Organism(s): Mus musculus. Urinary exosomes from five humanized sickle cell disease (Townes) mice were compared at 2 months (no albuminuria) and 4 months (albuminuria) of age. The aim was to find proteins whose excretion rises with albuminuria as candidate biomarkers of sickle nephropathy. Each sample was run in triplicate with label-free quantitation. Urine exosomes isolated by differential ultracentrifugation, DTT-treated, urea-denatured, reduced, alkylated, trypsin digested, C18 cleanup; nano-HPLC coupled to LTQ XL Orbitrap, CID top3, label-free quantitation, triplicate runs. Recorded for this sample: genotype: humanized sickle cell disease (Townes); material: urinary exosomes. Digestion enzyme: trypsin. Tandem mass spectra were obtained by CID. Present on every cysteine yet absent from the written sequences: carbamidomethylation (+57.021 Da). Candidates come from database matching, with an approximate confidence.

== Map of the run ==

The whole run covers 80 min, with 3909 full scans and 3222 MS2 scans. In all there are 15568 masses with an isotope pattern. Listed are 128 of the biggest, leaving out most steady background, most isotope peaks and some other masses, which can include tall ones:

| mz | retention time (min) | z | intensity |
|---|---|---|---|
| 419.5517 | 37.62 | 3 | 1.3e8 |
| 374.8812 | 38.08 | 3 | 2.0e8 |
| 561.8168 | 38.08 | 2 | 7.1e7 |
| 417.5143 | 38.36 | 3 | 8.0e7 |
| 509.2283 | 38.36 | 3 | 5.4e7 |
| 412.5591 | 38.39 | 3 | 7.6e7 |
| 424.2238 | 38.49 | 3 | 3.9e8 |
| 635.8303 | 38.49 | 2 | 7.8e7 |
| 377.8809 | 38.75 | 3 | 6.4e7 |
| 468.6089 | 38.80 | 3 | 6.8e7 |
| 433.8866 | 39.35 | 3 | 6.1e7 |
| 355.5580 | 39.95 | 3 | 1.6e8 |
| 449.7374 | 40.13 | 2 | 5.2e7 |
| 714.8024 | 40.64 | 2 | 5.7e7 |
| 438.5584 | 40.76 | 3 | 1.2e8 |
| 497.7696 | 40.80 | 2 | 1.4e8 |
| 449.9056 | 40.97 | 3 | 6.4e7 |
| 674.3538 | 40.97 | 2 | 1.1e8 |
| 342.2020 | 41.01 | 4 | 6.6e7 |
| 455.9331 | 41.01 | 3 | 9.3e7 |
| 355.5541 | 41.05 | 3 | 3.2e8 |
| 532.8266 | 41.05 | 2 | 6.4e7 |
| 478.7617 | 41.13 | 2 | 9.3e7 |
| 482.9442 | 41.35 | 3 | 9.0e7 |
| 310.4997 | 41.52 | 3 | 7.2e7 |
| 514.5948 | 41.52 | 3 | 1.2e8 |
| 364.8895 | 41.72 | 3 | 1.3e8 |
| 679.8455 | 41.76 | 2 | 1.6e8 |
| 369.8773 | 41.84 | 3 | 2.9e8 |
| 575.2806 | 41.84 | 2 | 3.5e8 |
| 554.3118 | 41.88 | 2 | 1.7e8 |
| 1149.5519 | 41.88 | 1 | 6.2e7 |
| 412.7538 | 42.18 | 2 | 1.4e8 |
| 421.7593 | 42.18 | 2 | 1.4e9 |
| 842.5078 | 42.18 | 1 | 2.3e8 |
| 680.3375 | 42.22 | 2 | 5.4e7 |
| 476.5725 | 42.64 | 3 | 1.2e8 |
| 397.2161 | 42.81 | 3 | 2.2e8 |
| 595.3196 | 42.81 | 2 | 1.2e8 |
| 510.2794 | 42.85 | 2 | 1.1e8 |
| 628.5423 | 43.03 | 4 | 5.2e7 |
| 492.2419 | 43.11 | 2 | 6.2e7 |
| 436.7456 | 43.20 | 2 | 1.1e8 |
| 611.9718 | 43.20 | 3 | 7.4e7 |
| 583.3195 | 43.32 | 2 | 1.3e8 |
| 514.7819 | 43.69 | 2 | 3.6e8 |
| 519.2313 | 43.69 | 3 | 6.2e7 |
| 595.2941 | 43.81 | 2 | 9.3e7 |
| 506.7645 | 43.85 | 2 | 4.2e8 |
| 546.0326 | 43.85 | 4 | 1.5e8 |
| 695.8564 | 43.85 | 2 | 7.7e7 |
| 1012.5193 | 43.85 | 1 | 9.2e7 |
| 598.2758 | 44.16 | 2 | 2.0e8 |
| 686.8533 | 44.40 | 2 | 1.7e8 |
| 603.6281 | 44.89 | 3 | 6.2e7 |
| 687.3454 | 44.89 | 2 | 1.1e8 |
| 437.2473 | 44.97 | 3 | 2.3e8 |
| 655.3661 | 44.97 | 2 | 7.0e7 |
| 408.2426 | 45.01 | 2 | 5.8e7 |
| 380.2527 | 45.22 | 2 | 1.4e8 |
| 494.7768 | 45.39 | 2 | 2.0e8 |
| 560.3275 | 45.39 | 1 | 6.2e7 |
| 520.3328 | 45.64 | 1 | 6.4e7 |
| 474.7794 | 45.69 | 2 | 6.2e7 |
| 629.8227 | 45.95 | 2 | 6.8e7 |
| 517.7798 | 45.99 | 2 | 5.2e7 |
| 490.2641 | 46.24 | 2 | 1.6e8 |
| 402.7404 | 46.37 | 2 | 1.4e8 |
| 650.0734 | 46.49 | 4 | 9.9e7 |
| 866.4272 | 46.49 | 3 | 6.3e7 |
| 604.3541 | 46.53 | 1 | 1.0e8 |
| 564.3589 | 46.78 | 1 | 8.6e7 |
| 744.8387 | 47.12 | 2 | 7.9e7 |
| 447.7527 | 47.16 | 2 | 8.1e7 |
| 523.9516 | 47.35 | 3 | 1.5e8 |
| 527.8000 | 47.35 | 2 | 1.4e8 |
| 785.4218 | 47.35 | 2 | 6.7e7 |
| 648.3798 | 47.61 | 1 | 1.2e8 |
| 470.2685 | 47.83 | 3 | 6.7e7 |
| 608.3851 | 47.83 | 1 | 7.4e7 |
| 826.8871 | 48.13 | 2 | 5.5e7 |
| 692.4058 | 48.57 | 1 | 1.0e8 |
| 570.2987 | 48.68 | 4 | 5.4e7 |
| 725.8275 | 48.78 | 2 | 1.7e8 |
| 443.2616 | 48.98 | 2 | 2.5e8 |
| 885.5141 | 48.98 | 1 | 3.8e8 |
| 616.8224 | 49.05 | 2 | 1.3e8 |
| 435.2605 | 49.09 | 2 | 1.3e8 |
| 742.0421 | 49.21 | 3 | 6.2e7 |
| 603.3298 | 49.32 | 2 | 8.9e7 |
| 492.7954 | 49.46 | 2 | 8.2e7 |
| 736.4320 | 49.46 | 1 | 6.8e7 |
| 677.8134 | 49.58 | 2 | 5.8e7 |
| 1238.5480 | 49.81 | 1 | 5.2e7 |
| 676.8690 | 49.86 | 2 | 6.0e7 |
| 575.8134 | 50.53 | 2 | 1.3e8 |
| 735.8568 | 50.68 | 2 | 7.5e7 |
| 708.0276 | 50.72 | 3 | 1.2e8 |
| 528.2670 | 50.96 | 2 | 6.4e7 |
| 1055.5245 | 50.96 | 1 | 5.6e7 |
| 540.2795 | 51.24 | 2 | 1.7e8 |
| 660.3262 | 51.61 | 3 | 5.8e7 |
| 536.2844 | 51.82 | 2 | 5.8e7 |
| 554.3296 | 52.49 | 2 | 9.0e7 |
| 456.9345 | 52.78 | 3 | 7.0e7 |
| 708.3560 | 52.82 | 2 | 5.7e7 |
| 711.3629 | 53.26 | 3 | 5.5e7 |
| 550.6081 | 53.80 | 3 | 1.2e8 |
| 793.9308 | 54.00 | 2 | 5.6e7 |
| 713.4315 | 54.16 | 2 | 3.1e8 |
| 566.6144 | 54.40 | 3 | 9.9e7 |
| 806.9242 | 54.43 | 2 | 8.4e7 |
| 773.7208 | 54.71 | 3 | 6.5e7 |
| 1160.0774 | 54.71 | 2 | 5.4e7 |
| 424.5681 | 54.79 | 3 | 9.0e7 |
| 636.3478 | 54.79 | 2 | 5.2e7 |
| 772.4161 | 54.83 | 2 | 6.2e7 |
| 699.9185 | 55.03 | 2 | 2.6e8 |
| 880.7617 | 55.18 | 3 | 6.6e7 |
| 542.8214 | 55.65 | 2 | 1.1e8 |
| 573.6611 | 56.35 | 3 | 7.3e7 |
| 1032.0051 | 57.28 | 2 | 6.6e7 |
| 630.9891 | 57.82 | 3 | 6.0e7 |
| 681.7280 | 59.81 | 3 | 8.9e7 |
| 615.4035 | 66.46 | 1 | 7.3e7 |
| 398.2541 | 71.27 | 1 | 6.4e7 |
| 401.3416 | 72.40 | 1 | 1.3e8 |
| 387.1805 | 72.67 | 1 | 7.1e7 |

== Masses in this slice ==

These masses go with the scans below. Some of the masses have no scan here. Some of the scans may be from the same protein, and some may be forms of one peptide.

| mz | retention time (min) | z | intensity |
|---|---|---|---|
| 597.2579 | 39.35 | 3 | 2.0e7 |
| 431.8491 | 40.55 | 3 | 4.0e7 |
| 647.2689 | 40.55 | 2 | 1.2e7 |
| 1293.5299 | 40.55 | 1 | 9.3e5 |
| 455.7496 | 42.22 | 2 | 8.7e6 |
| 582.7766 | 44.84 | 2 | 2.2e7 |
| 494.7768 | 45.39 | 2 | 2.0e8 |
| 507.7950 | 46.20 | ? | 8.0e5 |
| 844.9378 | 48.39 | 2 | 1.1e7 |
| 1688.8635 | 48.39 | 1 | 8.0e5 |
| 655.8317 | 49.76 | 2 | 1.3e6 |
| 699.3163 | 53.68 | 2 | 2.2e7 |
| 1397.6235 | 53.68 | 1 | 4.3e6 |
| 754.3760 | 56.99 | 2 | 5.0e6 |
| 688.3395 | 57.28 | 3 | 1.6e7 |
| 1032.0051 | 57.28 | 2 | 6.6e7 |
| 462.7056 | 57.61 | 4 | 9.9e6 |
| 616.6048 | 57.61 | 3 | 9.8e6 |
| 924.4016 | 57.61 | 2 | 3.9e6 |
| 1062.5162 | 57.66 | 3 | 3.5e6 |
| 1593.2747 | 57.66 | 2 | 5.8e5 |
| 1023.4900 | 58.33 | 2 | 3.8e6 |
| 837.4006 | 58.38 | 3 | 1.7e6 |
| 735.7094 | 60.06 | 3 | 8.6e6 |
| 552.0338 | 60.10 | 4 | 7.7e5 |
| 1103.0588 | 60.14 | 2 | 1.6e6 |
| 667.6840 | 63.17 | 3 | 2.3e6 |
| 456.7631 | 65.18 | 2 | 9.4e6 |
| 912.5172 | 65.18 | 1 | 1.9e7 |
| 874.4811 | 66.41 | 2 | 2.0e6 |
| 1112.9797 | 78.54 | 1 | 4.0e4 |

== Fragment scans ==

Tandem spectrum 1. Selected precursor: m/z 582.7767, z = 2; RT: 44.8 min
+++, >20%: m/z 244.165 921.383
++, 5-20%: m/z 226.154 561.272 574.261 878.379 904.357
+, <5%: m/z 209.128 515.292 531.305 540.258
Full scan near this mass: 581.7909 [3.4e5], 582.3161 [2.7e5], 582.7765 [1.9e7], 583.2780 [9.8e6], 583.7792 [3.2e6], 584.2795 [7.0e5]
Annotation: y2+ +PK at 244.165, y4+ +RD at 515.292, b7+ at 921.383, y2-H2O+ at 226.154, b7-NH3+ at 904.357, p-NH3++ at 574.261
Best match: [Carbamyl]-FGLCERDPK [0.35]

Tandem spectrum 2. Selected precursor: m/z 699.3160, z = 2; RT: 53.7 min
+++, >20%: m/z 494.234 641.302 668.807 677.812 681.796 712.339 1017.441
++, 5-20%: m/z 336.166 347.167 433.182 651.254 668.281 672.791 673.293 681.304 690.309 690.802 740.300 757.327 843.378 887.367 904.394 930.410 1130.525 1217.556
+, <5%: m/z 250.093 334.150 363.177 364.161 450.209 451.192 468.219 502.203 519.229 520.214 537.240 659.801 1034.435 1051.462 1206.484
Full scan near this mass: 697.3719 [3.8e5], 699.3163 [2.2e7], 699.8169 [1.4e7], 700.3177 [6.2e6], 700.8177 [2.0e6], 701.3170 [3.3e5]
Annotation: y3+ +GDR at 347.167, y4+ +F at 494.234, y5+ +F at 641.302, y6+ +A at 712.339, y7+ +M at 843.378, y8+ +S at 930.410, y9+ +S at 1017.441, y10+ +L at 1130.525, y11+ +S at 1217.556, b4+ at 468.219, b7+ +SMA at 757.327, b8+ +F at 904.394, b9+ +F at 1051.462, b2-H2O+ at 250.093, b3-H2O+ at 363.177, b4-H2O+ at 450.209, b5-H2O+ at 537.240, b6-H2O+ at 668.281, p-H2O++ at 690.309, p-NH3++ at 690.802
Best match: [Carbamyl]-HSLSSMAFFGDR [0.90]

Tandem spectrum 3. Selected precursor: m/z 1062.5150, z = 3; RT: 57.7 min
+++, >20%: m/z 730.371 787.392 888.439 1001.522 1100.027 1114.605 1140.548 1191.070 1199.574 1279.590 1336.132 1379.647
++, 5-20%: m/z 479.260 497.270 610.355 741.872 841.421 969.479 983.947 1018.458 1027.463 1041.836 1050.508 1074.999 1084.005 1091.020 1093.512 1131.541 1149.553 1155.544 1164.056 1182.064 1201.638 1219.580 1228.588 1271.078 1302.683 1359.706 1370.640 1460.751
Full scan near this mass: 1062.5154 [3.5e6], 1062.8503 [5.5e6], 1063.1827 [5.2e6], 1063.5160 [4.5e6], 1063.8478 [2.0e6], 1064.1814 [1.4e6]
Annotation: y6+ at 730.371, y7+ +G at 787.392, y8+ +T at 888.439, y9+ +I at 1001.522, y10+ +L at 1114.605, y11+ +S at 1201.638, y12+ +T at 1302.683, y13+ +G at 1359.706, y14+ +T at 1460.751, y21++ at 1100.027, y22++ +Q at 1164.056, y23++ +A at 1199.574, y24++ +C at 1279.590, y25++ +L at 1336.132, y26++ +S at 1379.647, y21-H2O++ at 1091.020, y22-NH3++ at 1155.544, y23-NH3++ at 1191.070, y24-NH3++ at 1271.078, y26-H2O++ at 1370.640, b6-H2O+ at 497.270, b7-H2O+ at 610.355, b9-H2O+ at 841.421, b10-H2O+ at 969.479
Best match: VGTGLSLCAQGCSAILDTGTSLITGPSEEIR and a sodium ion in place of a proton (+21.982 Da), position not fixed by the fragments [0.90]

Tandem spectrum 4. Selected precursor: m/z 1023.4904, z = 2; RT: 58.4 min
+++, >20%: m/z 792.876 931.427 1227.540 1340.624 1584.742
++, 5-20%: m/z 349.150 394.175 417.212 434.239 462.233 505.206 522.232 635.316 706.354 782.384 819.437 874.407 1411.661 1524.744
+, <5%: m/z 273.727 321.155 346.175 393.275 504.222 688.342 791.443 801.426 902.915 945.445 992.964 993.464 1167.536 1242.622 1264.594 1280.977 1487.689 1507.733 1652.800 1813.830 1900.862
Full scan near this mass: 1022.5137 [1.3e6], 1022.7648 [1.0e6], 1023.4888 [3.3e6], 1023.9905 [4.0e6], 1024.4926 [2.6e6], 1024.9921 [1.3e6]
Annotation: y3+ +CSK at 394.175, y4+ +Q at 522.232, y5+ +I at 635.316, y6+ +F at 782.384, y7+ +Y at 945.445, y10+ +N[Ammonia-loss]GQ at 1227.540, y11+ +L at 1340.624, y12+ +F at 1487.689, y13+ +P at 1584.742, y13++ at 792.876, y14++ +Y at 874.407, y15++ +G at 902.915, y16++ +G at 931.427, b5+ at 462.233, b7+ +PF at 706.354, b8+ +L at 819.437, b12+ at 1264.594, b13+ +F at 1411.661, b14+ +I at 1524.744, b15+ +Q at 1652.800, y4-H2O+ at 504.222, y4-NH3+ at 505.206, b7-H2O+ at 688.342, b8-H2O+ at 801.426, a5+ at 434.239, a8+ at 791.443, int GQY at 349.150
Best match: AIGGYPFLN[Ammonia-loss]GQYFIQCSK [0.65] or AIGGYPFLNGQ[Ammonia-loss]YFIQCSK [0.10]

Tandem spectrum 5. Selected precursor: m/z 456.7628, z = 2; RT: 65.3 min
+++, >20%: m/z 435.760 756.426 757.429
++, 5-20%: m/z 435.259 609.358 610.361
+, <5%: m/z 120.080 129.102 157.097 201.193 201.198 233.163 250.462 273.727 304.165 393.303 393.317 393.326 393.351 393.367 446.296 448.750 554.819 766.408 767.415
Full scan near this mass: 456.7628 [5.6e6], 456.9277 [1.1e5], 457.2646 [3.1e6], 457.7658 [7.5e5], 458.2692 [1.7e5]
Annotation: y4+ at 446.296, y5+ +Y at 609.358, y6+ +F at 756.426, b1+ +[Carbamyl]-I at 157.097, b2+ +F at 304.165, b6+ at 766.408, a1+ at 129.102, imm. F at 120.080
Best match: [Carbamyl]-IFYSVLK [0.85]

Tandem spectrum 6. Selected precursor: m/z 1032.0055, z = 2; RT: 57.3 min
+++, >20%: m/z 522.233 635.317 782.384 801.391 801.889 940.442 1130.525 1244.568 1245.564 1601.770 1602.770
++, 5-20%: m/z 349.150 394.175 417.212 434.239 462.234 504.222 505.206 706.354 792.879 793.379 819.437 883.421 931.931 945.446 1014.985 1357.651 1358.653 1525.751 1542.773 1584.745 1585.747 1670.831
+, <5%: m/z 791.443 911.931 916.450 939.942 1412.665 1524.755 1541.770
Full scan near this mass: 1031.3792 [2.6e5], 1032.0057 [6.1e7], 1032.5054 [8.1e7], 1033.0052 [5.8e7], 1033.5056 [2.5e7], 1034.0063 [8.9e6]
Annotation: y3+ +CSK at 394.175, y4+ +Q at 522.233, y5+ +I at 635.317, y6+ +F at 782.384, y7+ +Y at 945.446, y9+ +GQ at 1130.525, y10+ +N at 1244.568, y11+ +L at 1357.651, y13+ +PF at 1601.770, y13++ at 801.391, y16++ +GGY at 939.942, b5+ at 462.234, b7+ +PF at 706.354, b8+ +L at 819.437, b14+ at 1541.770, y4-H2O+ at 504.222, y4-NH3+ at 505.206, y13-NH3+ at 1584.745, y13-NH3++ at 792.879, b9-NH3+ at 916.450, b14-NH3+ at 1524.755, a5+ at 434.239, a8+ at 791.443, int GQY at 349.150, b14-NH3+ iso1 at 1525.751
Best match: AIGGYPFLNGQYFIQCSK [0.99]

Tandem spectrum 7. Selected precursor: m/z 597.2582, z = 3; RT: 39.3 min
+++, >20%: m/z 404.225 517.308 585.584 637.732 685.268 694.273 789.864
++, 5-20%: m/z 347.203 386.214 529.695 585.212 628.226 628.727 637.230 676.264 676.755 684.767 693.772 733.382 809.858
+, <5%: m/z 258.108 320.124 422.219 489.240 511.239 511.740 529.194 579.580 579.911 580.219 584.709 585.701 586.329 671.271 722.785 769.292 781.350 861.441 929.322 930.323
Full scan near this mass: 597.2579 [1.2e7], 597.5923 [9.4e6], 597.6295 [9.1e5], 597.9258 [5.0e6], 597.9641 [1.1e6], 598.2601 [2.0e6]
Annotation: y3+ +TAR at 347.203, y4+ +G at 404.225, y5+ +L at 517.308, y7+ +ES at 733.382, y8+ +Q at 861.441, y9++ +C at 511.239, b7+ at 769.292, b8+ +C at 929.322, b9++ +Q at 529.194, b11++ +ES at 637.230, b12++ +L at 693.772, y4-H2O+ at 386.214, y6-H2O+ at 586.329, y8-H2O++ at 422.219, b10-H2O++ at 584.709, b11-H2O++ at 628.226, b12-H2O++ at 684.767, int QE at 258.108
Best match: N[Deamidated]GGCEHICQESLGTAR [0.65]

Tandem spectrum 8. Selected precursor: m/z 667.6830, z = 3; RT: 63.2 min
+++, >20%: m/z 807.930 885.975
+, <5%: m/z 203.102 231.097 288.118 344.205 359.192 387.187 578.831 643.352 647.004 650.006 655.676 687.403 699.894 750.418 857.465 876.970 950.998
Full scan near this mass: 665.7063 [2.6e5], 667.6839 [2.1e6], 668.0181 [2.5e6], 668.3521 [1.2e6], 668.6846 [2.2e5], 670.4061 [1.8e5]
Annotation: y5+ at 687.403, y5++ at 344.205, y10++ at 578.831, y11++ +E at 643.352, y12++ +L at 699.894, y13++ +T at 750.418, y14++ +D at 807.930, y15++ +V at 857.465, y16++ +G at 885.975, b2+ +TE at 231.097, b3+ +G at 288.118, b4+ +V at 387.187, y16-H2O++ at 876.970, a2+ at 203.102, a4+ at 359.192
Best match: TEGVDTLEGLALDWIGRR [0.90]

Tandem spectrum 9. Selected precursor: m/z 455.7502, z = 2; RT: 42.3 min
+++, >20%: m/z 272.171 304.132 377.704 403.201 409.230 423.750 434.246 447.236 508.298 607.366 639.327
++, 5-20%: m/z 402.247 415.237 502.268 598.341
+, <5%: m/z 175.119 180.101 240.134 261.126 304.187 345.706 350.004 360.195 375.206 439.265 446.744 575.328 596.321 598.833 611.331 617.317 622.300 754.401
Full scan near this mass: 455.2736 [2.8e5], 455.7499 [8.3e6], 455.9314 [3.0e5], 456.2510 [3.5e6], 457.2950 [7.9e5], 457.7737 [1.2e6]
Annotation: y1+ +R at 175.119, y2+ +P at 272.171, y3+ +H at 409.230, y4+ +V at 508.298, y5+ +V at 607.366, y5++ at 304.187, y6+ +M[Oxidation] at 754.401, y6++ at 377.704, b2+ +[Carbamyl]-LM[Oxidation] at 304.132, b3+ +V at 403.201, b4+ +V at 502.268, b5+ +H at 639.327, y6-CH4SO++ at 345.706, b2-CH4SO+ at 240.134, b5-CH4SO+ at 575.328, a3+ at 375.206, a5+ at 611.331, p-CH4SO++ at 423.750, p-H2O++ at 446.744, p-NH3++ at 447.236
Best match: [Carbamyl]-LM[Oxidation]VVHPR [0.90]

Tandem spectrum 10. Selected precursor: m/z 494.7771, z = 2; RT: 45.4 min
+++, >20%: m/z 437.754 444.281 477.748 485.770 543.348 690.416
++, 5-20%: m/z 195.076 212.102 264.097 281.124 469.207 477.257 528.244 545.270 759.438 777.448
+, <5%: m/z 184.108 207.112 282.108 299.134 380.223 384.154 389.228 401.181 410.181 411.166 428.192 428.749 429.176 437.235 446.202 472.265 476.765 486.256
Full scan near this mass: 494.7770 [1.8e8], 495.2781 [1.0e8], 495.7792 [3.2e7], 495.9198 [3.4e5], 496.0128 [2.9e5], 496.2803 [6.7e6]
Annotation: none
Best match: no reliable match

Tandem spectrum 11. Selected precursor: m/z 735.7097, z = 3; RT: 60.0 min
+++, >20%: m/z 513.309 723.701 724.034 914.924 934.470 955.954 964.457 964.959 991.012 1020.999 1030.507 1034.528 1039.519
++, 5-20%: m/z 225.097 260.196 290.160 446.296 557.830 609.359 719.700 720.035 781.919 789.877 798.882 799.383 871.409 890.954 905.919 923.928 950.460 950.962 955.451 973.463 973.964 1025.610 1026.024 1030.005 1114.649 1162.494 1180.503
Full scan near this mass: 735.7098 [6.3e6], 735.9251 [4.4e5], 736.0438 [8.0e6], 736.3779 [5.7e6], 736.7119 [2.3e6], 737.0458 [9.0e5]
Annotation: y2+ +LK at 260.196, y4+ +SV at 446.296, y5+ +Y at 609.359, y8+ +RIF at 1025.610, y8++ at 513.309, y13++ at 781.919, y15++ +SM at 890.954, y16++ +S at 934.470, y17++ +L at 991.012, y18++ +S at 1034.528, b2+ +HS at 225.097, b11+ at 1180.503, b14++ +RIF at 798.882, b16++ +YS at 923.928, b17++ +V at 973.463, b18++ +L at 1030.005, y18-NH3++ at 1026.024, b11-H2O+ at 1162.494, b14-H2O++ at 789.877, b15-H2O++ at 871.409, b16-H2O++ at 914.924, b17-H2O++ at 964.457, b17-NH3++ at 964.959, b18-H2O++ at 1020.999, b14++ iso1 at 799.383, b17++ iso1 at 973.964, b18++ iso1 at 1030.507
Best match: HSLSSMAFFGDRIFYSVLK [0.99]

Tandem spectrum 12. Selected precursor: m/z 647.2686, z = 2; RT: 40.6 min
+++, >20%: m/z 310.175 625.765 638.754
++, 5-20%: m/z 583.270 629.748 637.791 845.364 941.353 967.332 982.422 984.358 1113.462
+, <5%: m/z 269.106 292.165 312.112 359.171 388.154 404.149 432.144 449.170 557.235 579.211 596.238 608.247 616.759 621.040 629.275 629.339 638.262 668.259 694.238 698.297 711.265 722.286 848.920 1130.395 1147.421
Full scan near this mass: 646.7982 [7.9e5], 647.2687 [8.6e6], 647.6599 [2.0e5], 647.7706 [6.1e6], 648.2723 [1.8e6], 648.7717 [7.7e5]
Annotation: y2+ +YK at 310.175, y5+ +GTD at 583.270, y6+ +D at 698.297, y7+ +F at 845.364, y8+ +H at 982.422, y9+ +M at 1113.462, y9++ at 557.235, b2+ +[Carbamyl]-HM at 312.112, b3+ +H at 449.170, b4+ +F at 596.238, b5+ +D at 711.265, b8+ +GTD at 984.358, b9+ +Y at 1147.421, y2-H2O+ at 292.165, p-H2O++ at 638.262, p-NH3++ at 638.754, int MH at 269.106
Best match: [Carbamyl]-HMHFDGTDYK [0.85]

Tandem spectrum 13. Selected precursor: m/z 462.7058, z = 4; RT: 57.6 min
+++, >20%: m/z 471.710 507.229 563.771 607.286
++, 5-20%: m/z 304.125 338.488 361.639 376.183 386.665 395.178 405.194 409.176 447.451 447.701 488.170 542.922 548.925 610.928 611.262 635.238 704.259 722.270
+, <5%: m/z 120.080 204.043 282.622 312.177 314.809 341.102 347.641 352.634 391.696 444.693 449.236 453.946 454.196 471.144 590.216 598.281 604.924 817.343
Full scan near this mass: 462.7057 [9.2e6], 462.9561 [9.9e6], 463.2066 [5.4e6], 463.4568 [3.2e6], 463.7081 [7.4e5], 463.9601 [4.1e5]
Annotation: y2+ +HR at 312.177, y3+ +H at 449.236, y5++ +WF at 391.696, y6++ +C at 471.710, y6+++ at 314.809, y7++ +A at 507.229, y7+++ at 338.488, y8++ +L at 563.771, y8+++ at 376.183, y9++ +S at 607.286, y9+++ at 405.194, y12+++ +HFF at 548.925, b1+ +[Carbamyl]-C at 204.043, b2+ +H at 341.102, b3+ +F at 488.170, b4+ +F at 635.238, b5+ +S at 722.270, b5++ at 361.639, y9-H2O++ at 598.281, b5-H2O+ at 704.259, b5-H2O++ at 352.634, b6-H2O+ at 817.343, b6-H2O++ at 409.176, b7-H2O++ at 444.693, imm. F at 120.080
Best match: [Carbamyl]-CHFFSLACWFHHR [0.90]

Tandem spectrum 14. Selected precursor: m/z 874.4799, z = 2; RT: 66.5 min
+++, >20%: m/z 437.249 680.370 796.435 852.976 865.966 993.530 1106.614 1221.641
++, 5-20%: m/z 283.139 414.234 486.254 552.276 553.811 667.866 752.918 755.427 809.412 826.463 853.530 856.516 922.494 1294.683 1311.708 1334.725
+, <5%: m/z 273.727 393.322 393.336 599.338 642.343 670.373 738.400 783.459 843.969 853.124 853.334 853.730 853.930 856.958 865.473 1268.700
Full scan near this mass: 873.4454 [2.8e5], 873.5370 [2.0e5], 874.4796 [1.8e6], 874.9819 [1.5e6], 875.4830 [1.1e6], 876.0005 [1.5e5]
Annotation: y3+ +YVR at 437.249, y4+ +D at 552.276, y5+ +K at 680.370, y6+ +E at 809.412, y7+ +L at 922.494, y8+ +A at 993.530, y9+ +L at 1106.614, y9++ at 553.811, y10+ +D at 1221.641, y11+ +L at 1334.725, y11++ at 667.866, y13++ +GL at 752.918, y14++ +S at 796.435, b4+ at 414.234, b6+ +LD at 642.343, b7+ +L at 755.427, b8+ +A at 826.463, b12+ at 1311.708, b3-H2O+ at 283.139, b12-NH3+ at 1294.683, p-H2O++ at 865.473, p-NH3++ at 865.966, int LEKD at 486.254
Best match: [Carbamyl]-LSGLLDLALEKDYVR [0.85]

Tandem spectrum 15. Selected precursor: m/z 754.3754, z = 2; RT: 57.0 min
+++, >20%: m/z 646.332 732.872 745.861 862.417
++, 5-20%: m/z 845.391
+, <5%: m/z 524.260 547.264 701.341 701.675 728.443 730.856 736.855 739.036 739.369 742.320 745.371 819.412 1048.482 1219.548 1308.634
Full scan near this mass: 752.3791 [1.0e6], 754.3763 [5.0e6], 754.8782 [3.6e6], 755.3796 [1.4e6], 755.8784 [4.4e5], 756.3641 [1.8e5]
Annotation: y5+ at 547.264, y6+ +V at 646.332, y9+ +WTD at 1048.482, y11+ +LF at 1308.634, b6+ at 862.417, b6-NH3+ at 845.391, b10-NH3+ at 1219.548, p-H2O++ at 745.371, p-NH3++ at 745.861
Best match: [Carbamyl]-RLFWTDVGMSPR [0.35]

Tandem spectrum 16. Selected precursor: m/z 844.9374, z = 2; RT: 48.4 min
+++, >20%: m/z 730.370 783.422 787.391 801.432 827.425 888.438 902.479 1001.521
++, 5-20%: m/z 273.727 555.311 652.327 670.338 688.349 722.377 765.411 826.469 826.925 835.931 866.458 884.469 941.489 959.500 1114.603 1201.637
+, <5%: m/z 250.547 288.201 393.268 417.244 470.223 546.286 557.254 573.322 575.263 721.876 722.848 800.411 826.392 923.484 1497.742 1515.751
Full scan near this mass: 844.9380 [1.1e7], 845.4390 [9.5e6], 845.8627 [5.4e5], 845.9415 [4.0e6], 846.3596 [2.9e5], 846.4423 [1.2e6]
Against scan 3, this peptide measures about 1496.66 Da lighter. Shared peaks include that scan's y6+, y7+, y8+, y9+, y10+ and y11+.
Annotation: y2+ +IR at 288.201, y3+ +E at 417.244, y4+ +E at 546.286, y6+ +PS at 730.370, y7+ +G at 787.391, y8+ +T at 888.438, y9+ +I at 1001.521, y10+ +L at 1114.603, y11+ +S at 1201.637, b6+ at 575.263, b7+ +L at 688.349, b8+ +I at 801.432, b9+ +T at 902.479, b10+ +G at 959.500, y14-H2O++ at 721.876, b5-H2O+ at 470.223, b6-H2O+ at 557.254, b7-H2O+ at 670.338, b8-H2O+ at 783.422, b9-H2O+ at 884.469, b10-H2O+ at 941.489, p-H2O++ at 835.931, y14-H2O++ iso1 at 722.377
Best match: LDTGTSLITGPSEEIR [0.99]

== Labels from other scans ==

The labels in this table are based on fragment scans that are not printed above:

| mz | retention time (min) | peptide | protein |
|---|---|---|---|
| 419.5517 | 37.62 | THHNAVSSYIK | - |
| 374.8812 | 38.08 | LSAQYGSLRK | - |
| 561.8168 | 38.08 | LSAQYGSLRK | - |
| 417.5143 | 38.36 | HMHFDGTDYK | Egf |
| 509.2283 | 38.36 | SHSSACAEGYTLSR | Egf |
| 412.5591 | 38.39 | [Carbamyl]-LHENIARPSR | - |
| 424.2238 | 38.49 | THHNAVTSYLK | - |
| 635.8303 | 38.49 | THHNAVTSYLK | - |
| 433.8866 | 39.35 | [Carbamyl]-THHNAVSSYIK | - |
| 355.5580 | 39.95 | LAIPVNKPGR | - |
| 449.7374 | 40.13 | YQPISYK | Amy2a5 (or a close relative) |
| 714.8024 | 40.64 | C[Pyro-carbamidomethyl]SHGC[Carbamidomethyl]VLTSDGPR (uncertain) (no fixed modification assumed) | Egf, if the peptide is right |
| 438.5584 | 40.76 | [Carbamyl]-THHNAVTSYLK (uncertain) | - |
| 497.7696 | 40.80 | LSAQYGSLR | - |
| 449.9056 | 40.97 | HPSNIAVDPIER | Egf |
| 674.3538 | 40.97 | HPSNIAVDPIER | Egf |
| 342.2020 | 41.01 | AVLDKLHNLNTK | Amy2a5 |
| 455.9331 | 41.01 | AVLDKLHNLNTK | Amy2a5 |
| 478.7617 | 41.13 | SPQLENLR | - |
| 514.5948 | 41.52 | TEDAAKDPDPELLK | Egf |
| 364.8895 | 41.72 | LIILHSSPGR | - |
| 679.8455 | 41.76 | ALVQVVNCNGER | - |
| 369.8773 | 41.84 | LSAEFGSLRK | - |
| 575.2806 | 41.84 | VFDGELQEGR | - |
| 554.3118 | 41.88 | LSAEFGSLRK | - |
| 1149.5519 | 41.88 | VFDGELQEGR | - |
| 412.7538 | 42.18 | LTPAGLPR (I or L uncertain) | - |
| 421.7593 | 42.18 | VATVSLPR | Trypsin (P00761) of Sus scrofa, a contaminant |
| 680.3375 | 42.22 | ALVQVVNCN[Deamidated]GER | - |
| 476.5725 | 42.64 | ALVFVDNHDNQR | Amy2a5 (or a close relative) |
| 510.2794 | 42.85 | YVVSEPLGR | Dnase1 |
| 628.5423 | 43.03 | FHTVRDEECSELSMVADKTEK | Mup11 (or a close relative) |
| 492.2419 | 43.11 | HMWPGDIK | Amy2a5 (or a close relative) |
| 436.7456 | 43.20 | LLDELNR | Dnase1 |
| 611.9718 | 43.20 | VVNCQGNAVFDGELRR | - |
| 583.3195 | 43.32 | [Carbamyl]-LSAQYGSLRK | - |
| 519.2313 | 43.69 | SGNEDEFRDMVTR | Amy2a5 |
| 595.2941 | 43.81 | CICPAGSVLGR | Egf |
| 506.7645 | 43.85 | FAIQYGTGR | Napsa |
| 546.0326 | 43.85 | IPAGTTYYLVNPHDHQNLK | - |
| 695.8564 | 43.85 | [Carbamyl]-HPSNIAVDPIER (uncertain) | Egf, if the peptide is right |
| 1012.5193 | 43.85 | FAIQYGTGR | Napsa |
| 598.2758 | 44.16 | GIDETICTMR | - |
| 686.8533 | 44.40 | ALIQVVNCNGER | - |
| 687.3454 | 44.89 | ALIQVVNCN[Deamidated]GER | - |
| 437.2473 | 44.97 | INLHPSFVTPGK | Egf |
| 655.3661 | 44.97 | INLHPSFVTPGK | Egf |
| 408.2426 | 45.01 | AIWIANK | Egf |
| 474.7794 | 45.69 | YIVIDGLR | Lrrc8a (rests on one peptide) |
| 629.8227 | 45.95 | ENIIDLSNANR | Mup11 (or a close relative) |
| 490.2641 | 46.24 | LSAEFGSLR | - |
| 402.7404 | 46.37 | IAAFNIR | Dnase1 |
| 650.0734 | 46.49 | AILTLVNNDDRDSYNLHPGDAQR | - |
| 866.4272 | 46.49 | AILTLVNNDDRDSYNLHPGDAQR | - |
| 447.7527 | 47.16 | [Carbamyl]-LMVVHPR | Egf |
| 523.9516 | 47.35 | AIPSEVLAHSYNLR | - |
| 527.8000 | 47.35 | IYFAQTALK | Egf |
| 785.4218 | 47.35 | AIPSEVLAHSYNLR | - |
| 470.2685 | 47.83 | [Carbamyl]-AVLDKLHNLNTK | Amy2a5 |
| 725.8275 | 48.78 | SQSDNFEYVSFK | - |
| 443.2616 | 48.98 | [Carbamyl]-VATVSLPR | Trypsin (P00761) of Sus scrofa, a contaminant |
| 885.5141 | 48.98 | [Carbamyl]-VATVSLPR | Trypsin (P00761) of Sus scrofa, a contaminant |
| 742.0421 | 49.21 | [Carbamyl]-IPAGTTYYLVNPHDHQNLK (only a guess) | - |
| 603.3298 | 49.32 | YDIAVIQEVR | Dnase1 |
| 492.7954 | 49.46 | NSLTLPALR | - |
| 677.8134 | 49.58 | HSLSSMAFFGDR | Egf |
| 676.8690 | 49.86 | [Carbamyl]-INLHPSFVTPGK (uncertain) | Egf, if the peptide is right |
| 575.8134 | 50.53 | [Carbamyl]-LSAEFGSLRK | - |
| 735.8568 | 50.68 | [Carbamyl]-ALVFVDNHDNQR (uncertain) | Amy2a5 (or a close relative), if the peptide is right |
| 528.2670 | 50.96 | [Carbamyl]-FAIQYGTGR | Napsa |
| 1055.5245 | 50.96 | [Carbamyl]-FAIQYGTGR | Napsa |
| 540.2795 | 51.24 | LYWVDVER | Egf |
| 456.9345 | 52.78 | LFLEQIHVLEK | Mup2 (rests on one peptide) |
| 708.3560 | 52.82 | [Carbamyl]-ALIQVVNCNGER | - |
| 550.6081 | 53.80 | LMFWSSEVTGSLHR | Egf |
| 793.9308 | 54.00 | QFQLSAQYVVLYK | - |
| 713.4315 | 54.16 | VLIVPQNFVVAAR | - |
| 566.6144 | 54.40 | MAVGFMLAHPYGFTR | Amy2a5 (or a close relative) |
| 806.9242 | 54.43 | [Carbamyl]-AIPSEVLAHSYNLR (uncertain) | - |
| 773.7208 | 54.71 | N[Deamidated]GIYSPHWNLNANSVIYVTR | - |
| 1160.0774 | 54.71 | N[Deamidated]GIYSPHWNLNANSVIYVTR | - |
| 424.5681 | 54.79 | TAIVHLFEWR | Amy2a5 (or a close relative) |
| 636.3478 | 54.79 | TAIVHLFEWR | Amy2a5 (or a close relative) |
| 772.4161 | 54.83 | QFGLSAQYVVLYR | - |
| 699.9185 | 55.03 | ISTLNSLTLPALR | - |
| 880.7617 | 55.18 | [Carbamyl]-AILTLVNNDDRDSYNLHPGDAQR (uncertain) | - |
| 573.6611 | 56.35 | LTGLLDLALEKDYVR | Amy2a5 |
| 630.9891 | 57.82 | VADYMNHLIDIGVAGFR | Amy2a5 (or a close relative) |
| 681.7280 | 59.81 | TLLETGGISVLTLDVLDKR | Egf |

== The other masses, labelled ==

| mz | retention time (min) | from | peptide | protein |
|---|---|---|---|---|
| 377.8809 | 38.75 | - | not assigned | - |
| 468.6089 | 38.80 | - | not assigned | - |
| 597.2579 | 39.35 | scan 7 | N[Deamidated]GGCEHICQESLGTAR (uncertain) | Egf, if the peptide is right |
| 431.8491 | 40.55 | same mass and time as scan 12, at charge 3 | [Carbamyl]-HMHFDGTDYK | Egf |
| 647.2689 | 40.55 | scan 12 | [Carbamyl]-HMHFDGTDYK | Egf |
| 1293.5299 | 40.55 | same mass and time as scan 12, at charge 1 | [Carbamyl]-HMHFDGTDYK | Egf |
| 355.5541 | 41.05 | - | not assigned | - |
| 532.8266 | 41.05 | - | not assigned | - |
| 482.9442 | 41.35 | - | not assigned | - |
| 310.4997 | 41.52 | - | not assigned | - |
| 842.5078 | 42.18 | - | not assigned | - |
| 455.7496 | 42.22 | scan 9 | [Carbamyl]-LM[Oxidation]VVHPR | Egf |
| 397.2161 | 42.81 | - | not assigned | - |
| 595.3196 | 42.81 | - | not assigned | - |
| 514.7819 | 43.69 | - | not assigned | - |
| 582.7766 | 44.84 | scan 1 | [Carbamyl]-FGLCERDPK (only a guess) | Egf, if the peptide is right |
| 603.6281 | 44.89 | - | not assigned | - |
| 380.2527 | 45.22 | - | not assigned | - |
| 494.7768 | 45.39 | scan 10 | not assigned | - |
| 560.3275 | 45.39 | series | likely a PEG-type polymer or detergent, one of a series 44.026 Da apart in neutral mass | - |
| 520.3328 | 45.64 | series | likely a PEG-type polymer or detergent, one of a series 44.026 Da apart in neutral mass | - |
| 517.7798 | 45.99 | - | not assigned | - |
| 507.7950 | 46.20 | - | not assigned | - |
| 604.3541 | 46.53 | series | likely a PEG-type polymer or detergent, one of a series 44.026 Da apart in neutral mass | - |
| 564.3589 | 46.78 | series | likely a PEG-type polymer or detergent, one of a series 44.026 Da apart in neutral mass | - |
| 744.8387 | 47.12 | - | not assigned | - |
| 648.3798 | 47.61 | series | likely a PEG-type polymer or detergent, one of a series 44.026 Da apart in neutral mass | - |
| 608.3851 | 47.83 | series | likely a PEG-type polymer or detergent, one of a series 44.026 Da apart in neutral mass | - |
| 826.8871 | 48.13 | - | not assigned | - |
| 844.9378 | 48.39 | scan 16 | LDTGTSLITGPSEEIR | Napsa |
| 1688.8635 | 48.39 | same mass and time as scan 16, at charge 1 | LDTGTSLITGPSEEIR | Napsa |
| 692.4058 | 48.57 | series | likely a PEG-type polymer or detergent, one of a series 44.026 Da apart in neutral mass | - |
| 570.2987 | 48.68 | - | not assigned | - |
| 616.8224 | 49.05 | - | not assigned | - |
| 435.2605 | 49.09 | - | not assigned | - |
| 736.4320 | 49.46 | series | likely a PEG-type polymer or detergent, one of a series 44.026 Da apart in neutral mass | - |
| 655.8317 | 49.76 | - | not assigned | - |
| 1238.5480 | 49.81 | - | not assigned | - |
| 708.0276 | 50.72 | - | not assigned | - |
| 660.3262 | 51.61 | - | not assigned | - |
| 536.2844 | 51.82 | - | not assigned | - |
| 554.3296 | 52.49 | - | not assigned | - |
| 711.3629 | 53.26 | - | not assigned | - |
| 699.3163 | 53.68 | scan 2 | [Carbamyl]-HSLSSMAFFGDR | Egf |
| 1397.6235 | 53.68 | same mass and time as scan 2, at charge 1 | [Carbamyl]-HSLSSMAFFGDR | Egf |
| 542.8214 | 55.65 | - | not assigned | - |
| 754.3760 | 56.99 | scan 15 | [Carbamyl]-RLFWTDVGMSPR (only a guess) | Egf, if the peptide is right |
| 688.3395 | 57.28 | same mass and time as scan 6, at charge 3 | AIGGYPFLNGQYFIQCSK | Napsa |
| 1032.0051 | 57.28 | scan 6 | AIGGYPFLNGQYFIQCSK | Napsa |
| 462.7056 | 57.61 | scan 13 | [Carbamyl]-CHFFSLACWFHHR | Napsa |
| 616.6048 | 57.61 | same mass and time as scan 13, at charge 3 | [Carbamyl]-CHFFSLACWFHHR | Napsa |
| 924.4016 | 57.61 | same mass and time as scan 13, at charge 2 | [Carbamyl]-CHFFSLACWFHHR | Napsa |
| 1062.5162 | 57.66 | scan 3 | VGTGLSLCAQGCSAILDTGTSLITGPSEEIR with a sodium ion in place of a proton (+21.982 Da); the site is not settled | Napsa |
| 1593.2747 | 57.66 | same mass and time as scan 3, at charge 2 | VGTGLSLCAQGCSAILDTGTSLITGPSEEIR, carrying a sodium ion in place of a proton (+21.982 Da) at an undetermined site | Napsa |
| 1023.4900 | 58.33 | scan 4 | AIGGYPFLN[Ammonia-loss]GQYFIQCSK (uncertain) | Napsa, if the peptide is right |
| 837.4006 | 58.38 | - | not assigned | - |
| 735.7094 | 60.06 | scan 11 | HSLSSMAFFGDRIFYSVLK | Egf |
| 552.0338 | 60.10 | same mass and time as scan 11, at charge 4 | HSLSSMAFFGDRIFYSVLK | Egf |
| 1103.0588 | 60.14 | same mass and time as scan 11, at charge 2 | HSLSSMAFFGDRIFYSVLK | Egf |
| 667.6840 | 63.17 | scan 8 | TEGVDTLEGLALDWIGRR | Egf |
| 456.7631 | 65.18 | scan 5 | [Carbamyl]-IFYSVLK | Egf |
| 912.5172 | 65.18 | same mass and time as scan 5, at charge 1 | [Carbamyl]-IFYSVLK | Egf |
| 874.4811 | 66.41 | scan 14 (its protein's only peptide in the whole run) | [Carbamyl]-LSGLLDLALEKDYVR | Amy1 (rests on one peptide) |
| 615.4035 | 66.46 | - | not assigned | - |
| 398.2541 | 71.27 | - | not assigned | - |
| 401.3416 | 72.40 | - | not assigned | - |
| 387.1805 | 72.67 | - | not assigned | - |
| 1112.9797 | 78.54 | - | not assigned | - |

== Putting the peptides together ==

- Scans 2, 5, 8, 9, 11 and 12: 6 peptides of Pro-epidermal growth factor (Egf, P01132). These scans cover residues 253-271, 301-307, 501-510 and 557-574 of its 1217 residues. Scans 1, 7 and 15 may belong here too.
- Scans 3, 6, 13 and 16: 4 peptides of Napsin-A (Napsa, O09043). These scans cover residues 104-116, 262-292 and 297-314 of its 419 residues. Scan 4 may belong here too.